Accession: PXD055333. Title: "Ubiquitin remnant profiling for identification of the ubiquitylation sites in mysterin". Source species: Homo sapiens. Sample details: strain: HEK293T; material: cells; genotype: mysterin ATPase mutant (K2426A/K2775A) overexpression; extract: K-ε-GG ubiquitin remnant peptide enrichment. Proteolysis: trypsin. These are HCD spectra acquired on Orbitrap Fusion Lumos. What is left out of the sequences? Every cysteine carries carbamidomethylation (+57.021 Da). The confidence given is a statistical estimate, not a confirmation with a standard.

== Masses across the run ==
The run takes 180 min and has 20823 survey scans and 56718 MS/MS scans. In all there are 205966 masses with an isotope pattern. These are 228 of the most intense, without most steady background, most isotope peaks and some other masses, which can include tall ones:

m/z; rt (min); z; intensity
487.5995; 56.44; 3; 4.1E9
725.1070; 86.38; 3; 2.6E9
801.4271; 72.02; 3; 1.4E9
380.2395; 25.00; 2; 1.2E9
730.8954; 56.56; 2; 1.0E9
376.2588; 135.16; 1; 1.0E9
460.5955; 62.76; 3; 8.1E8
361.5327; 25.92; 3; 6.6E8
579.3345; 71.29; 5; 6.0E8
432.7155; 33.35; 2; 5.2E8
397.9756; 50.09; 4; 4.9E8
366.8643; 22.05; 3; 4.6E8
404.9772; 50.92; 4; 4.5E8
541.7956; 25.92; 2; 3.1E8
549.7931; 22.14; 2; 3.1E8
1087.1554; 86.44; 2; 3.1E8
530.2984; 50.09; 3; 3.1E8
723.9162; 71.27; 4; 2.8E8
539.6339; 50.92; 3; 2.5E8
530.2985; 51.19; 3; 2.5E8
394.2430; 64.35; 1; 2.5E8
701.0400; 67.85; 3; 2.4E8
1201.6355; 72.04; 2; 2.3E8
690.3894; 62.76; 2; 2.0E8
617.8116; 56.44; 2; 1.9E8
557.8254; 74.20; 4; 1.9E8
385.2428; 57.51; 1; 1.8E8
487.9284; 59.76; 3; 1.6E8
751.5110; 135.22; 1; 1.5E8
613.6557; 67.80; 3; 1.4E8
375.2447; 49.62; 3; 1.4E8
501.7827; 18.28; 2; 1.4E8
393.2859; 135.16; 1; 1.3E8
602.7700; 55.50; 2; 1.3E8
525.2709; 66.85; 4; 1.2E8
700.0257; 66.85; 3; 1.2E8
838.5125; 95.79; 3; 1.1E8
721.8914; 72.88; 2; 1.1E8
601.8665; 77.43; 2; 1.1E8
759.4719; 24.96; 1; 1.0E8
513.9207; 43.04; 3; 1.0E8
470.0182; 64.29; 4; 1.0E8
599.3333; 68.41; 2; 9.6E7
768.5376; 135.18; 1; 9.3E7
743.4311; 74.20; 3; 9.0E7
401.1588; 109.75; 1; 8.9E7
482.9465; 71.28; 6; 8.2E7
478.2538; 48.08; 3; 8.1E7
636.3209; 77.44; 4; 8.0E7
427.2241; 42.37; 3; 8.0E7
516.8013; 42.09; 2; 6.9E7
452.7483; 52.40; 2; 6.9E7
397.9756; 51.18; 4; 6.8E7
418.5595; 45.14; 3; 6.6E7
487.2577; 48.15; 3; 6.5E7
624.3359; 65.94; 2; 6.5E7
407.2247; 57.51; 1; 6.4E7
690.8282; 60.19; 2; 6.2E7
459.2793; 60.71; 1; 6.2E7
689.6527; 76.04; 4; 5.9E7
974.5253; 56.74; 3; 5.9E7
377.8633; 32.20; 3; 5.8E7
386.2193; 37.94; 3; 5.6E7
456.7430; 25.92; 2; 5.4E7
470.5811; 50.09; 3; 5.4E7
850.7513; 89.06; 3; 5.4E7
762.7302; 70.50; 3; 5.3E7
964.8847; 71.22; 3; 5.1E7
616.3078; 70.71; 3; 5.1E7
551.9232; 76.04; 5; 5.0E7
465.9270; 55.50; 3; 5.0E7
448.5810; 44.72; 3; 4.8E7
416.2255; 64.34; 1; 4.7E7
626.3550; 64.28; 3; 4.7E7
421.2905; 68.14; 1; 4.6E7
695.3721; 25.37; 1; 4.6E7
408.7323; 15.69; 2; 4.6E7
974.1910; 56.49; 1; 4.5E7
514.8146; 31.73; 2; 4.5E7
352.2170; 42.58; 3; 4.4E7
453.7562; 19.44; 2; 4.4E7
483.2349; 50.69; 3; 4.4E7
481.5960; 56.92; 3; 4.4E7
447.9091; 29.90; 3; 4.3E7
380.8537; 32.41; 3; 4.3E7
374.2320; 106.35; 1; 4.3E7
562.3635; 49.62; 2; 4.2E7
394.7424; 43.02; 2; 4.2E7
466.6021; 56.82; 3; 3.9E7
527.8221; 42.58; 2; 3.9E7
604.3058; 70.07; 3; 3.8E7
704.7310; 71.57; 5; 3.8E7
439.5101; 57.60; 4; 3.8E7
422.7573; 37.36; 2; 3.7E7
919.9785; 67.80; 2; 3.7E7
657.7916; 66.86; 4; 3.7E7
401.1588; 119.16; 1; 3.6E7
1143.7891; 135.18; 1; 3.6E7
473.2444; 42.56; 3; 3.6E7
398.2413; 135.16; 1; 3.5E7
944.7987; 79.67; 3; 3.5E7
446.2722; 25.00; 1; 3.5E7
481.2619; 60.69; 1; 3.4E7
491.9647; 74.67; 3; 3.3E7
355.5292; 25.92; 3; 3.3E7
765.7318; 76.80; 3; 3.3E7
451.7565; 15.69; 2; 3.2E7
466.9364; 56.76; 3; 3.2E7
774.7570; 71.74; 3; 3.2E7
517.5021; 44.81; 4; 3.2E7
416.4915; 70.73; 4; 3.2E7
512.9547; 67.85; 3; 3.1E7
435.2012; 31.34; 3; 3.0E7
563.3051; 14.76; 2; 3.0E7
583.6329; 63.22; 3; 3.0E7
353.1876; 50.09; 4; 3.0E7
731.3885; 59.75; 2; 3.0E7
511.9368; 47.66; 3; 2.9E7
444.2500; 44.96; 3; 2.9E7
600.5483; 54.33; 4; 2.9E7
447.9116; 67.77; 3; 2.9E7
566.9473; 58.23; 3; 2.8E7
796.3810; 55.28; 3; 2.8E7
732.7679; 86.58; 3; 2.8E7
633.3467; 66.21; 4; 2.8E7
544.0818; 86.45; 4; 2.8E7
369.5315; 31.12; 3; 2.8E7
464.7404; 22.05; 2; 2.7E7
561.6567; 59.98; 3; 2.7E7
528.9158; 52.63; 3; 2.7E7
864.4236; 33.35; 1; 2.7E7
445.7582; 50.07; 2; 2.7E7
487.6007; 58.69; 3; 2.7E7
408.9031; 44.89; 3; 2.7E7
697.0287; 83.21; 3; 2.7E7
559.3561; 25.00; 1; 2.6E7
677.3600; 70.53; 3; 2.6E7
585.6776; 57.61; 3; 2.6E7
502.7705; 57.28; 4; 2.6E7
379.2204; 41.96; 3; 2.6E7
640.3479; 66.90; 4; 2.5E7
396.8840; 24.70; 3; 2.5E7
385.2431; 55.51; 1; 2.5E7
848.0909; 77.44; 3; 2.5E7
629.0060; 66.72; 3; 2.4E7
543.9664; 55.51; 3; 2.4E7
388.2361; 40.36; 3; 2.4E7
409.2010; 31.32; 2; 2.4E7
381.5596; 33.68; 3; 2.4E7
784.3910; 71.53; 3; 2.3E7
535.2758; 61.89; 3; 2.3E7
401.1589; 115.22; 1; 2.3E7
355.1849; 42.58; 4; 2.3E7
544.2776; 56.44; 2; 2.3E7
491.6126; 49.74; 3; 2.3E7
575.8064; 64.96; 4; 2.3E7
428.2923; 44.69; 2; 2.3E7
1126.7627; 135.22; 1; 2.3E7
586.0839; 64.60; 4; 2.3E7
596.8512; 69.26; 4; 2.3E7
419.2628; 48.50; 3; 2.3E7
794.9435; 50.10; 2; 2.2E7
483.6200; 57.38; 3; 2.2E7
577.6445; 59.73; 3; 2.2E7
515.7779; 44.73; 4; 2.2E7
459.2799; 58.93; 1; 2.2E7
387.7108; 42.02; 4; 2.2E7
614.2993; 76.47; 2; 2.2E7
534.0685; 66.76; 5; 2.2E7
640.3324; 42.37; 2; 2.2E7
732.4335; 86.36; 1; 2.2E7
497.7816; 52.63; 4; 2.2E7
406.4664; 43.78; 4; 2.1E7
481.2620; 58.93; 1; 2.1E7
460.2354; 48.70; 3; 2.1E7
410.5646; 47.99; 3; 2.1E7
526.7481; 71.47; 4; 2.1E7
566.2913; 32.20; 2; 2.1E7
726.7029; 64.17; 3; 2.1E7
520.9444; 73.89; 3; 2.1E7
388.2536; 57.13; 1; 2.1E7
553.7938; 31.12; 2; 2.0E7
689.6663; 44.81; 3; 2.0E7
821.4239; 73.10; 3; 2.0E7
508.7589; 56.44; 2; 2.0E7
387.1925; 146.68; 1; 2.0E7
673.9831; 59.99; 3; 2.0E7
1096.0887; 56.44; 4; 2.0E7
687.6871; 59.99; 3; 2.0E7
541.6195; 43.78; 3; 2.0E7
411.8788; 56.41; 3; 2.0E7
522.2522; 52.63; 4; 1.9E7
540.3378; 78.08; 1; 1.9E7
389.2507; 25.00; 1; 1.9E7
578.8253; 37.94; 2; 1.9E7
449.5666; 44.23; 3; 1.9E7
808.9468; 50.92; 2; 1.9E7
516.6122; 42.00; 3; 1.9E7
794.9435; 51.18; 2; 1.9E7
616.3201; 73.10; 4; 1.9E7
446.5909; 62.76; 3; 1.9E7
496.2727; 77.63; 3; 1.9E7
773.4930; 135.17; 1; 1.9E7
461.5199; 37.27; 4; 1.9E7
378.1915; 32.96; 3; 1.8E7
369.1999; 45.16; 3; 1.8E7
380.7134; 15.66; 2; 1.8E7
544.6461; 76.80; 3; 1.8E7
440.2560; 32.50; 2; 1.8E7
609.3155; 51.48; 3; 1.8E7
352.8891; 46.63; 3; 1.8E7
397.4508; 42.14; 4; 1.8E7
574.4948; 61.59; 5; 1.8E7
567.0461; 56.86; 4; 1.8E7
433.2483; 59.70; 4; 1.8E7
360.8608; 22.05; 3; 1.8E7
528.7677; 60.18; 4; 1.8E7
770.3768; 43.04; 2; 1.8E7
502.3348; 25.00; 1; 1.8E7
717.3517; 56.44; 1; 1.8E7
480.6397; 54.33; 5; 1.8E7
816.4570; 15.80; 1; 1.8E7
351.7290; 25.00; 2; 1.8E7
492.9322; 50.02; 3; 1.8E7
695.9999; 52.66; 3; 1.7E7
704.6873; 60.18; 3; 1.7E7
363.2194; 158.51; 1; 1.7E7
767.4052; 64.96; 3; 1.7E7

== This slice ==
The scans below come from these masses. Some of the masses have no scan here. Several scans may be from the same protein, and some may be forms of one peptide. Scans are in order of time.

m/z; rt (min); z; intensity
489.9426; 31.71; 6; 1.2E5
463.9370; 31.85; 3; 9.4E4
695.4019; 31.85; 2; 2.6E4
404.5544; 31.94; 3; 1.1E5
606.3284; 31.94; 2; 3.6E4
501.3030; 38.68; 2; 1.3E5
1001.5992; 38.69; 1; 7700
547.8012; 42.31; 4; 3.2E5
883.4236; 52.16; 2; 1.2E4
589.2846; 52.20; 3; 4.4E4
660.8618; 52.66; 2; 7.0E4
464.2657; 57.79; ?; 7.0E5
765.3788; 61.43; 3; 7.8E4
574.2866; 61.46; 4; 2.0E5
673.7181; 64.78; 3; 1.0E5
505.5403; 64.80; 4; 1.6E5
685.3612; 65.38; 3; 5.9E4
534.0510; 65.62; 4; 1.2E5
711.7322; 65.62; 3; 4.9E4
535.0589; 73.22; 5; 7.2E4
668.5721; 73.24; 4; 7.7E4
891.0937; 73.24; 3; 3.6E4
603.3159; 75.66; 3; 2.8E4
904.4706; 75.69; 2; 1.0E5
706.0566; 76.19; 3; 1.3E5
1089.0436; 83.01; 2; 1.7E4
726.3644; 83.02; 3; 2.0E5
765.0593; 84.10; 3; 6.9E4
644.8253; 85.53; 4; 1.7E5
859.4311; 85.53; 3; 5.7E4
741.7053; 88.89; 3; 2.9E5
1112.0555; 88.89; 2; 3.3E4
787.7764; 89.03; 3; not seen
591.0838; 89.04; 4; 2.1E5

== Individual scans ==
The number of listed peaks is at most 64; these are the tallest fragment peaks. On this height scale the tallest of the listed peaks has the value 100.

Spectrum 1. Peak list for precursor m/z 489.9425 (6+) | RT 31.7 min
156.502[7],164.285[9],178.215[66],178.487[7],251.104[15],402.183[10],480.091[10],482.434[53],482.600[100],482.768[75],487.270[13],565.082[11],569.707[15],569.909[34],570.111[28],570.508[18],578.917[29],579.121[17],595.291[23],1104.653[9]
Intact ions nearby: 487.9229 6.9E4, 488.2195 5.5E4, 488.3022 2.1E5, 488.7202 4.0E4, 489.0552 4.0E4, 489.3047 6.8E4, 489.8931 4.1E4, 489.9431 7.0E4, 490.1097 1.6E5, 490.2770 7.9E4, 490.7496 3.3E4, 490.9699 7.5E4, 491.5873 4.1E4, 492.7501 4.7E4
Peak labels: -
Likeliest peptide: not identified

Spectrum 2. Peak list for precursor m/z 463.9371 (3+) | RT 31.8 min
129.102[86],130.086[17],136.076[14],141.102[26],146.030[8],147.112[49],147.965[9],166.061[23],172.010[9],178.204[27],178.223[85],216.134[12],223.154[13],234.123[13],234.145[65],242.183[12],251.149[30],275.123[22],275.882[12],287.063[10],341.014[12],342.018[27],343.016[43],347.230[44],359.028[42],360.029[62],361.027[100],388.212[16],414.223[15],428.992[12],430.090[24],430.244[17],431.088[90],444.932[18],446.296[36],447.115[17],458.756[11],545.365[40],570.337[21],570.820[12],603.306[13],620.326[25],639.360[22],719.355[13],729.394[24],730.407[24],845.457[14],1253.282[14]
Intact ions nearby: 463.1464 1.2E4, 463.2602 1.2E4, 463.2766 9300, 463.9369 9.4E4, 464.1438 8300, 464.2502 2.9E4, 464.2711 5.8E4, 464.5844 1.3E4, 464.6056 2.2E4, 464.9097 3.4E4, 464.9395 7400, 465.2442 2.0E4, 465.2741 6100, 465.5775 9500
Peak labels: y1 at 147.11 | y2 at 234.15 | y3 at 347.23 | y4 at 446.30 | y5 at 545.37 | y10^2 at 570.34 | b2 at 251.15 | b3 at 388.21 | b6 at 603.31 | y1-H2O at 129.10 | y1-NH3 at 130.09 | y2-H2O at 216.13 | b7-H2O^2 at 414.22 | a2 at 223.15
Likeliest peptide: IHHSGAK[GG]VVLSK
Estimated confidence: confident, 99%

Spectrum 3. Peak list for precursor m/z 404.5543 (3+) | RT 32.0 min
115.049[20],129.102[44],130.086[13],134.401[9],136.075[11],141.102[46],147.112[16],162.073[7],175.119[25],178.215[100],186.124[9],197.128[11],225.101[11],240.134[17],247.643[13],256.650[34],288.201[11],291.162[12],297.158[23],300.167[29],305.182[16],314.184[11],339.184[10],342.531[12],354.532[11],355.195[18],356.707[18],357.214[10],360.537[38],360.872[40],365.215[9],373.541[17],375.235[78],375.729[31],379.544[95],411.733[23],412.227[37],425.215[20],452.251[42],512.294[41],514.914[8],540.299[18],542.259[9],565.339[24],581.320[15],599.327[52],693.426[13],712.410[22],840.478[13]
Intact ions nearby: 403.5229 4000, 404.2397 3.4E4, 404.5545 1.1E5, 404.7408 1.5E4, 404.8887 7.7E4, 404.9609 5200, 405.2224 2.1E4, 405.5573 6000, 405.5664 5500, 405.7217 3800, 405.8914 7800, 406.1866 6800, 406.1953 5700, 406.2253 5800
Peak labels: y1 at 175.12 | y2 at 288.20 | y3 at 375.24 | y4 at 512.29 | y4^2 at 256.65 | y5 at 599.33 | y5^2 at 300.17 | y6 at 712.41 | y6^2 at 356.71 | y7 at 840.48 | y4-H2O^2 at 247.64 | y5-H2O at 581.32 | y5-H2O^2 at 291.16 | y7-H2O^2 at 411.73 | y7-NH3^2 at 412.23 | int. LSHS at 425.22
Likeliest peptide: EK[GG]QLSHSLR
Estimated confidence: confident, 99%

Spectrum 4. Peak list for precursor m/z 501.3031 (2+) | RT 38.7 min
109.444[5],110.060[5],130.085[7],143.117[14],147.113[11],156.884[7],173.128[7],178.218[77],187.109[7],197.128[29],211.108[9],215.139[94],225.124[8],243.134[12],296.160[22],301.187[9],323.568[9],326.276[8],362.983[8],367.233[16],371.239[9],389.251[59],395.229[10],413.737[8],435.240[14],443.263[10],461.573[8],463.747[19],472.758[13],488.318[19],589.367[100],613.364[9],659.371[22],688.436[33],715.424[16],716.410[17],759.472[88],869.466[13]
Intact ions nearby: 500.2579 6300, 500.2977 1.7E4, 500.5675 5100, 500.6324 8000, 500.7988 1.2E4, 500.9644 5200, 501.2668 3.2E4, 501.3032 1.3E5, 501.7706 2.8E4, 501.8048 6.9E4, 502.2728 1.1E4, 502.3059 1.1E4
Peak labels: y1 at 147.11 | y2 at 389.25 | y3 at 488.32 | y4 at 589.37 | y5 at 688.44 | y6 at 759.47 | b2 at 243.13 | y1-NH3 at 130.09 | y2-H2O at 371.24 | b2-H2O at 225.12 | b3-H2O at 296.16 | b4-H2O at 395.23 | a2 at 215.14 | int. TVK[GG] at 443.26
Likeliest peptide: EIAVTVK[GG]K
Estimated confidence: confident, 99%

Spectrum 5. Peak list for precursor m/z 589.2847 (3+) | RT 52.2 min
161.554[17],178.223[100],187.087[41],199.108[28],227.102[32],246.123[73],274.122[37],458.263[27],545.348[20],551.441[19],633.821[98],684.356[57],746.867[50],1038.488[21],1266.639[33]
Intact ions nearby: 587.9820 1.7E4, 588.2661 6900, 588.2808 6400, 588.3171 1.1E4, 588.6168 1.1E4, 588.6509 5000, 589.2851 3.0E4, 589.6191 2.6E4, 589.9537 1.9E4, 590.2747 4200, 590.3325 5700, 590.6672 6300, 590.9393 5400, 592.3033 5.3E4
Peak labels: y4 at 458.26 | y6 at 684.36 | y10 at 1266.64 | y10^2 at 633.82 | y12^2 at 746.87 | b2 at 274.12 | a2 at 246.12 | int. PE-CO at 199.11 | int. PE at 227.10
Likeliest peptide: SWPEPDQK[GG]PEPVDK
Estimated confidence: fairly confident, 90%

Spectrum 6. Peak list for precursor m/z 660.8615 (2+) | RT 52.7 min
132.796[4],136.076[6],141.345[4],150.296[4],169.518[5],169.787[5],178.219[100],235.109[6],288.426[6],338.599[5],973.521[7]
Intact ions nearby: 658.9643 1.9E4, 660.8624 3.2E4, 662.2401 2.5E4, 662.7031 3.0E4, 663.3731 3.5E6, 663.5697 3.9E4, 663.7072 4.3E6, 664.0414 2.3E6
Peak labels: y7 at 973.52 | b2 at 235.11 | immonium Y at 136.08
Likeliest peptide: AYINK[GG]VEELK
Estimated confidence: tentative, 55%
Alternative assignments: AYINKVEELK[GG], doubtful, 5%

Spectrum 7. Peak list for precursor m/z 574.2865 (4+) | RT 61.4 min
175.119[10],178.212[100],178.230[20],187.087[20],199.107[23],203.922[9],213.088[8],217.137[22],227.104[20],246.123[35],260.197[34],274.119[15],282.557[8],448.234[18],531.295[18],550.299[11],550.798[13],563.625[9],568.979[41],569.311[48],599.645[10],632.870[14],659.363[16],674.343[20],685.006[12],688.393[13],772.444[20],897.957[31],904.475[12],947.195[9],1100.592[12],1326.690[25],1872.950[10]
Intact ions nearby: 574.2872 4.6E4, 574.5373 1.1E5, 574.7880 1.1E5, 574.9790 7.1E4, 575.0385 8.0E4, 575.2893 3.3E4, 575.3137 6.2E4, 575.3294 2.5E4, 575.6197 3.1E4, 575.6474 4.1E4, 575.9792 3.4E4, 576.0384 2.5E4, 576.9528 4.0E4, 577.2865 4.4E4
Peak labels: y1 at 175.12 | y4 at 448.23 | y7 at 904.48 | y9 at 1100.59 | y9^2 at 550.80 | y11 at 1326.69 | y15^2 at 897.96 | y17^3 at 674.34 | b2 at 274.12 | a2 at 246.12
Likeliest peptide: SWPEPDQKPEPVDK[GG]VAAMR
Estimated confidence: fairly confident, 90%

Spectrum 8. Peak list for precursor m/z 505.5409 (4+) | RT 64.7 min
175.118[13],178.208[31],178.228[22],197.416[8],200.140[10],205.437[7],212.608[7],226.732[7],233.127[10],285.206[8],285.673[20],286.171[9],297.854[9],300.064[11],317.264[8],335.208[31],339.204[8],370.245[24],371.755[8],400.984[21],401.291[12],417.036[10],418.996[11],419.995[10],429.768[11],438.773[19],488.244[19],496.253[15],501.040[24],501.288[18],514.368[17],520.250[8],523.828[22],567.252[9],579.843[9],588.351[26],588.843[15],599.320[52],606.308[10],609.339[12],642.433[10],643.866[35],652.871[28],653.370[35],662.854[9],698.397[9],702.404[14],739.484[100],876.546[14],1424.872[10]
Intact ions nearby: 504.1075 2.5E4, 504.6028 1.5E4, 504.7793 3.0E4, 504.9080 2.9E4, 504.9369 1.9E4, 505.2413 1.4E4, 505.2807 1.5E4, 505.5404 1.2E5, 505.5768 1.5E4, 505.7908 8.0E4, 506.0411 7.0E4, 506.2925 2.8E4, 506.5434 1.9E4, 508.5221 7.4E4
Peak labels: y1 at 175.12 | y3 at 401.29 | y4 at 514.37 | y5 at 642.43 | y6 at 739.48 | y6^2 at 370.25 | y7 at 876.55 | y7^2 at 438.77 | y9^2 at 523.83 | y10^2 at 588.35 | y11^2 at 652.87 | y12^2 at 702.40 | y10-NH3^2 at 579.84 | y11-H2O^2 at 643.87 | b3-NH3 at 339.20 | b5-NH3 at 599.32 | b6-NH3 at 698.40 | a2 at 200.14 | prec-H2O^4 at 501.04 | prec-NH3^4 at 501.29 | y11^2 M+1 at 653.37
Likeliest peptide: QVKPYVEEGLHPQIIIR
Estimated confidence: confident, 99%

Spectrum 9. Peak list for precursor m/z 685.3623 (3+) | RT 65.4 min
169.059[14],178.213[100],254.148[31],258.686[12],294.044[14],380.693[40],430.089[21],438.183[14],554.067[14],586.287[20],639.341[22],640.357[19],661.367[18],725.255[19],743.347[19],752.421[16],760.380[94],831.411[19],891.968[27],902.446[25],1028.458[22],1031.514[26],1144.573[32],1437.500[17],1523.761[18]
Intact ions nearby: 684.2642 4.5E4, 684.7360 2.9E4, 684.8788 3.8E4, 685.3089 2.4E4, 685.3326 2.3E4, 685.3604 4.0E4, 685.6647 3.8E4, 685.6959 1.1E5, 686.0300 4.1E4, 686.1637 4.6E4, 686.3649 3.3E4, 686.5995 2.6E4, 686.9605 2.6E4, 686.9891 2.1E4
Peak labels: y5 at 760.38 | y5^2 at 380.69 | y6 at 831.41 | y7 at 902.45 | y8 at 1031.51 | y9 at 1144.57 | y15^2 at 891.97 | y5-NH3 at 743.35 | b3-H2O at 254.15
Likeliest peptide: ATVPLQSNVIEAAPDMK[GG]R
Estimated confidence: fairly confident, 90%

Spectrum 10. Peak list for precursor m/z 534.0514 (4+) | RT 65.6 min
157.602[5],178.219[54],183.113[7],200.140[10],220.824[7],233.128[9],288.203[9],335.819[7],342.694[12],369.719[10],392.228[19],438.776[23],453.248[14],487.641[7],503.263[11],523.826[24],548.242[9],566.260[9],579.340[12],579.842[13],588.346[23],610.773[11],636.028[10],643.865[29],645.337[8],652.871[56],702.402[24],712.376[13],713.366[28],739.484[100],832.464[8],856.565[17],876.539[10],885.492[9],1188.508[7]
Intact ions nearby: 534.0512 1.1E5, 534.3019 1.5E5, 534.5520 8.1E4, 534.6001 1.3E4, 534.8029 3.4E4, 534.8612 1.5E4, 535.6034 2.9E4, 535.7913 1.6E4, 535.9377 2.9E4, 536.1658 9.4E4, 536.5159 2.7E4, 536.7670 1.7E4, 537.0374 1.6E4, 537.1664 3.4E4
Relative to scan 8, this peptide measures about 114.04 Da heavier. Recurring here: that scan's y6, y7, y7^2, y9^2, y10^2, y11^2 and y12^2.
Peak labels: y2 at 288.20 | y6 at 739.48 | y7 at 876.54 | y7^2 at 438.78 | y9^2 at 523.83 | y10^2 at 588.35 | y11^2 at 652.87 | y12^2 at 702.40 | y14^2 at 832.46 | y15^3 at 636.03 | y10-H2O^2 at 579.34 | y10-NH3^2 at 579.84 | y11-H2O^2 at 643.87 | b3-NH3 at 453.25 | b5-H2O at 712.38 | b5-NH3 at 713.37 | a2 at 200.14 | int. K[GG]PY at 503.26
Likeliest peptide: QVK[GG]PYVEEGLHPQIIIR
Estimated confidence: confident, 99%

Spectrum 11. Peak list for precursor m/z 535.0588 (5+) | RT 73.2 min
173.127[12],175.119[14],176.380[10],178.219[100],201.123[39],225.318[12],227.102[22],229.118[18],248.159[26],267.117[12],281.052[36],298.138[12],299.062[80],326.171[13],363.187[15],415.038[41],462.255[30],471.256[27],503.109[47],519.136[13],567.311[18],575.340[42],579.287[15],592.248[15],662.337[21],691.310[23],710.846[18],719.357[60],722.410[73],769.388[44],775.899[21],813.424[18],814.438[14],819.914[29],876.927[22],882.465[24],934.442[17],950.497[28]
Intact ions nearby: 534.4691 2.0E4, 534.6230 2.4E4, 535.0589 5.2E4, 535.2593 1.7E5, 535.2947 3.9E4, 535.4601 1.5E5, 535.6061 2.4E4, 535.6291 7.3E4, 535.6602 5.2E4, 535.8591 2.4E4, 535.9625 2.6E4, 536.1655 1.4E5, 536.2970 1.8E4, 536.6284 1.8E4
Peak labels: y1 at 175.12 | y6 at 813.42 | y7 at 950.50 | y9^2 at 662.34 | y10^2 at 719.36 | y11^2 at 775.90 | y13^2 at 876.93 | y14^2 at 934.44 | y18^3 at 769.39 | b5 at 592.25 | b6 at 691.31 | y10-NH3^2 at 710.85 | a2 at 267.12 | int. APE at 298.14 | int. PEV at 326.17
Likeliest peptide: YMAPEVLDDSINMK[GG]HFESFKR
Estimated confidence: confident, 99%

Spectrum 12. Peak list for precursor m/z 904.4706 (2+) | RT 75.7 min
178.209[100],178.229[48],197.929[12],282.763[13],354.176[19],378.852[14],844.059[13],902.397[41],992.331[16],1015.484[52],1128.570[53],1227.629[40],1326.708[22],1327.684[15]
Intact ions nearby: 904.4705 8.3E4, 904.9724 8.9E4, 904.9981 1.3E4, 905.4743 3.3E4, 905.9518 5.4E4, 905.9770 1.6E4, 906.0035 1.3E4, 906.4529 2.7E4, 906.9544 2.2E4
Peak labels: y7 at 902.40 | y8 at 1015.48 | y9 at 1128.57 | y10 at 1227.63 | y11 at 1326.71 | b2 at 354.18
Likeliest peptide: [Gln->pyro-Glu]-QK[GG]QVVILSQDSFYR
Estimated confidence: fairly confident, 90%

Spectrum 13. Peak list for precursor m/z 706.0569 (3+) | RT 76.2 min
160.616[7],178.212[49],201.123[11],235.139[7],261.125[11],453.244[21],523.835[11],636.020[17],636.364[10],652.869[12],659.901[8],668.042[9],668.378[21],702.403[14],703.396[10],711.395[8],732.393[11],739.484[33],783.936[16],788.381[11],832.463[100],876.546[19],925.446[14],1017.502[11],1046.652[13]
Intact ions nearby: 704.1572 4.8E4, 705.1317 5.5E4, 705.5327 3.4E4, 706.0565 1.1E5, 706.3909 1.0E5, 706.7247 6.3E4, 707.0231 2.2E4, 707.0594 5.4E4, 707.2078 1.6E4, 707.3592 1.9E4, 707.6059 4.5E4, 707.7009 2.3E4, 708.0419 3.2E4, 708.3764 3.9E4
Against scan 10, the neutral mass is about 17.03 Da lighter. Shared peaks include that scan's y6, y7, y9^2, y11^2, y12^2, y14^2 and y15^3.
Peak labels: y6 at 739.48 | y7 at 876.55 | y9 at 1046.65 | y9^2 at 523.84 | y11^2 at 652.87 | y12^2 at 702.40 | y13^2 at 783.94 | y14^2 at 832.46 | y15^3 at 636.02 | b3 at 453.24 | int. PY at 261.13
Likeliest peptide: [Gln->pyro-Glu]-QVK[GG]PYVEEGLHPQIIIR
Estimated confidence: fairly confident, 90%

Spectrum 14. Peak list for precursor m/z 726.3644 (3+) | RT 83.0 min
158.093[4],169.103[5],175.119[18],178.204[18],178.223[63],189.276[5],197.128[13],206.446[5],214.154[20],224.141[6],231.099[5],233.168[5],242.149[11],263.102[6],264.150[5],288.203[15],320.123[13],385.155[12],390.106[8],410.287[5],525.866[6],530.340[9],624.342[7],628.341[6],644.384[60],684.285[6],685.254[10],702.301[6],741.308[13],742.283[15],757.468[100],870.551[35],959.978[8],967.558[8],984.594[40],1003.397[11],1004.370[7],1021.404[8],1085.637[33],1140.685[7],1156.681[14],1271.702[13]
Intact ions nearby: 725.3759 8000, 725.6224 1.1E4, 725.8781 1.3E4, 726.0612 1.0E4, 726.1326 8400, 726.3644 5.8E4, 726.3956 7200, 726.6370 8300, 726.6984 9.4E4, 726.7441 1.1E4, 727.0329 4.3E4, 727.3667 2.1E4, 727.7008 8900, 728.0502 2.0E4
Peak labels: y1 at 175.12 | y2 at 288.20 | y3 at 530.34 | y4 at 644.38 | y5 at 757.47 | y6 at 870.55 | y7 at 984.59 | y8 at 1085.64 | y9 at 1156.68 | y10 at 1271.70 | b2 at 242.15 | b9 at 1021.40 | y1-NH3 at 158.09 | y7-NH3 at 967.56 | b2-H2O at 224.14 | b3-NH3 at 385.16 | b6-NH3 at 685.25 | b7-NH3 at 742.28 | b9-H2O at 1003.40 | b9-NH3 at 1004.37 | a2 at 214.15 | int. FD at 263.10 | int. GFD at 320.12 | int. CDN at 390.11
Likeliest peptide: QLCDNAGFDATNILNK[GG]LR
Estimated confidence: confident, 99%

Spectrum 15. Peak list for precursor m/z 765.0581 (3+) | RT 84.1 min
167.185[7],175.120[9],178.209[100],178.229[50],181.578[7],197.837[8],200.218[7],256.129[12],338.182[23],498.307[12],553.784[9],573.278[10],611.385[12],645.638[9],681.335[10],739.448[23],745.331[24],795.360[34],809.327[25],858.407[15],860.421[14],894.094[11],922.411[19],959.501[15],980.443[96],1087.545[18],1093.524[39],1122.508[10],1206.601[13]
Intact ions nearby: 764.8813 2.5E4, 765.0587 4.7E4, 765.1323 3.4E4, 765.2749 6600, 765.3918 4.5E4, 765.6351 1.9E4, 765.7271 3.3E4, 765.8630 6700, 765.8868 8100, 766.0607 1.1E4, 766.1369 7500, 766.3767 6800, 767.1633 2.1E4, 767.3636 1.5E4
Peak labels: y1 at 175.12 | y2 at 338.18 | y6 at 795.36 | y8 at 980.44 | y9 at 1093.52 | y10 at 1206.60 | b7 at 860.42 | b8 at 959.50 | b9 at 1087.55 | b3-H2O at 256.13 | int. VCAK[GG] at 573.28
Likeliest peptide: SSVCAK[GG]IVQLLGQNEVDYR
Estimated confidence: fairly confident, 90%

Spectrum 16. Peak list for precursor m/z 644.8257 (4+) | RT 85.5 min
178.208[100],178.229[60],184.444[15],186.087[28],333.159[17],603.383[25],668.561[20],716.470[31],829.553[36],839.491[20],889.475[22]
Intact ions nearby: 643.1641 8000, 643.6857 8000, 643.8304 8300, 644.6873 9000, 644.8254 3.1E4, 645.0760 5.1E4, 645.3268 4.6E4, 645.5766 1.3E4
Peak labels: y4 at 603.38 | y5 at 716.47 | y6 at 829.55 | b2 at 186.09 | b3 at 333.16
Likeliest peptide: GQFNFDHPDAFDNELILK[GG]TLK
Estimated confidence: fairly confident, 90%

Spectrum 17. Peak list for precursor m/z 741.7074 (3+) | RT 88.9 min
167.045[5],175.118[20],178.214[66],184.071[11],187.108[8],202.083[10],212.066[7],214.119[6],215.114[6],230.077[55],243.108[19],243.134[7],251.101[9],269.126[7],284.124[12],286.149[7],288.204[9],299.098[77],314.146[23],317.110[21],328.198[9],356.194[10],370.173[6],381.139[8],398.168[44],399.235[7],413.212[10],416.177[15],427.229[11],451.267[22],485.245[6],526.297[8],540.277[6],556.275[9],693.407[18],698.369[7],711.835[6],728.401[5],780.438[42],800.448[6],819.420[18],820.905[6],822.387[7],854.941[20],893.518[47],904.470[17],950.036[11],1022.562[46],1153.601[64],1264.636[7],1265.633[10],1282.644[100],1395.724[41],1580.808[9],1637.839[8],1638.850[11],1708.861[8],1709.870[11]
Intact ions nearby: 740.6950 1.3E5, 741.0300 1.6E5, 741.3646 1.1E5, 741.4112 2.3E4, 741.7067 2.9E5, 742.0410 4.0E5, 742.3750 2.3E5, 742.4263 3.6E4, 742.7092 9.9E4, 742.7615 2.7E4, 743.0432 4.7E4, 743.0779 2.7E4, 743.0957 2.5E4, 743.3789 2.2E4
Peak labels: y1 at 175.12 | y2 at 288.20 | y3 at 451.27 | y4 at 693.41 | y5 at 780.44 | y6 at 893.52 | y7 at 1022.56 | y8 at 1153.60 | y9 at 1282.64 | y10 at 1395.72 | y10^2 at 698.37 | y13 at 1580.81 | y14 at 1637.84 | y14^2 at 819.42 | y15 at 1708.86 | y15^2 at 854.94 | y16^2 at 904.47 | b2 at 230.08 | b3 at 317.11 | b4 at 416.18 | y9-H2O at 1264.64 | b2-H2O at 212.07 | b3-H2O at 299.10 | b4-H2O at 398.17 | a2 at 202.08 | int. SV at 187.11 | int. AGGG at 243.11 | int. IE at 243.13 | y9-H2O M+1 at 1265.63 | y14 M+1 at 1638.85 | y15 M+1 at 1709.87
Likeliest peptide: NDSVVAGGGAIEMELSK[GG]YLR
Estimated confidence: confident, 99%

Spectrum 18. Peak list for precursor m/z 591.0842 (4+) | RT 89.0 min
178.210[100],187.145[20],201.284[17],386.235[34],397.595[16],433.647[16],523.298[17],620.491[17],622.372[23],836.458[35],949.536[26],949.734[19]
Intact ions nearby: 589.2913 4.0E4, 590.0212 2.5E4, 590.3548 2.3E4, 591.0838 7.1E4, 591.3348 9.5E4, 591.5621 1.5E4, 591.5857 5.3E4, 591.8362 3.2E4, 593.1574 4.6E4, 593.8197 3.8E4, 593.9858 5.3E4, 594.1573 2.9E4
Peak labels: y4 at 386.24 | y5 at 523.30 | y6 at 622.37 | y8 at 836.46 | y9 at 949.54
Likeliest peptide: ATISNDGATILK[GG]LLDVVHPAAK
Estimated confidence: tentative, 60%

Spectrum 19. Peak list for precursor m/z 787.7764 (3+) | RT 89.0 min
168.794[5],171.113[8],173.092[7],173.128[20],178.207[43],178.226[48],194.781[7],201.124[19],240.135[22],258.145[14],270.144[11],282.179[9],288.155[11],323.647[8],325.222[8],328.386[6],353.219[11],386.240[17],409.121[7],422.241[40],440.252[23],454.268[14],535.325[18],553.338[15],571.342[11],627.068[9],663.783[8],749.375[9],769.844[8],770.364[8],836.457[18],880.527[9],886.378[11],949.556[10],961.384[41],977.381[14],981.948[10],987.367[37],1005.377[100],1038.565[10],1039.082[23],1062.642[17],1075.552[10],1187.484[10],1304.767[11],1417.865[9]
Peak labels: y4 at 386.24 | y8 at 836.46 | y9 at 949.56 | y10 at 1062.64 | y11 at 1304.77 | y12 at 1417.87 | y16^2 at 880.53 | y19^2 at 1038.57 | b2 at 173.09 | y2-NH3 at 201.12
Likeliest peptide: ATISNDGATILK[GG]LLDVVHPAAK
Estimated confidence: fairly confident, 90%

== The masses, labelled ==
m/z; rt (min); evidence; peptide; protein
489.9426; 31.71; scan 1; no label; -
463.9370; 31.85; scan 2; IHHSGAK[GG]VVLSK; CCT7
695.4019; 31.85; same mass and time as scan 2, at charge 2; IHHSGAK[GG]VVLSK; CCT7
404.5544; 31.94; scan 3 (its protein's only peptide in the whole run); EK[GG]QLSHSLR; BEX1 (or a close relative) (rests on one peptide)
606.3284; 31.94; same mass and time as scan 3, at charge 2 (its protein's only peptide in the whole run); EK[GG]QLSHSLR; BEX1 (or a close relative) (rests on one peptide)
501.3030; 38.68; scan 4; EIAVTVK[GG]K; CCT7
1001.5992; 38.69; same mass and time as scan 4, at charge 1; EIAVTVK[GG]K; CCT7
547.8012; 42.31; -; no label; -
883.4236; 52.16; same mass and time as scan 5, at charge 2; SWPEPDQK[GG]PEPVDK; UBL7
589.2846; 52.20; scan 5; SWPEPDQK[GG]PEPVDK; UBL7
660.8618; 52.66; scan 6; AYINK[GG]VEELK (uncertain); DBI, if the peptide is right
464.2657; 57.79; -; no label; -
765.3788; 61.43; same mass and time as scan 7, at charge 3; SWPEPDQKPEPVDK[GG]VAAMR; UBL7
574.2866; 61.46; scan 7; SWPEPDQKPEPVDK[GG]VAAMR; UBL7
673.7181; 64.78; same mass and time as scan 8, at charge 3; QVKPYVEEGLHPQIIIR; CCT7
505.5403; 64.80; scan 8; QVKPYVEEGLHPQIIIR; CCT7
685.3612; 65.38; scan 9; ATVPLQSNVIEAAPDMK[GG]R; DNAJC13
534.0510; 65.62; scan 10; QVK[GG]PYVEEGLHPQIIIR; CCT7
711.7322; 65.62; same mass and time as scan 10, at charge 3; QVK[GG]PYVEEGLHPQIIIR; CCT7
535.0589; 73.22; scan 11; YMAPEVLDDSINMK[GG]HFESFKR; TGFBR1
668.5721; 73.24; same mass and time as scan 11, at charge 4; YMAPEVLDDSINMK[GG]HFESFKR; TGFBR1
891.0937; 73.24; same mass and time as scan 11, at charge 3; YMAPEVLDDSINMK[GG]HFESFKR; TGFBR1
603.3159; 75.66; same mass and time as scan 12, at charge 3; [Gln->pyro-Glu]-QK[GG]QVVILSQDSFYR; UCK2
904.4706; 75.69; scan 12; [Gln->pyro-Glu]-QK[GG]QVVILSQDSFYR; UCK2
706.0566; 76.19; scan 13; [Gln->pyro-Glu]-QVK[GG]PYVEEGLHPQIIIR; CCT7
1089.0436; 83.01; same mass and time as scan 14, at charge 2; QLCDNAGFDATNILNK[GG]LR; CCT7
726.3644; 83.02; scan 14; QLCDNAGFDATNILNK[GG]LR; CCT7
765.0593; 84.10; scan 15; SSVCAK[GG]IVQLLGQNEVDYR; UCK2
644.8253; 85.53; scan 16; GQFNFDHPDAFDNELILK[GG]TLK; UCK2
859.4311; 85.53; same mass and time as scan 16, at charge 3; GQFNFDHPDAFDNELILK[GG]TLK; UCK2
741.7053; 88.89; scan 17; NDSVVAGGGAIEMELSK[GG]YLR; CCT7
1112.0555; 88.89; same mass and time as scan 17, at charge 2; NDSVVAGGGAIEMELSK[GG]YLR; CCT7
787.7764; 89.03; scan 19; ATISNDGATILK[GG]LLDVVHPAAK; CCT7
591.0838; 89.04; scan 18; ATISNDGATILK[GG]LLDVVHPAAK (uncertain); CCT7, if the peptide is right

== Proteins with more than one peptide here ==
- Scans 2, 4, 8, 10, 13, 14, 17 and 19: 6 peptides of T-complex protein 1 subunit eta (CCT7, Q99832). These scans cover residues 56-77, 107-123, 138-145, 281-292, 402-421 and 448-465 of its 543 residues. Scan 18 may belong here too.
- Scans 5 and 7: 2 peptides of Ubiquitin-like protein 7 (UBL7, Q96S82). These scans cover residues 93-111 of its 380 residues.
- Scans 12, 15 and 16: 3 peptides of Uridine-cytidine kinase 2 (UCK2, Q9BZX2). These scans cover residues 34-66 and 79-99 of its 261 residues.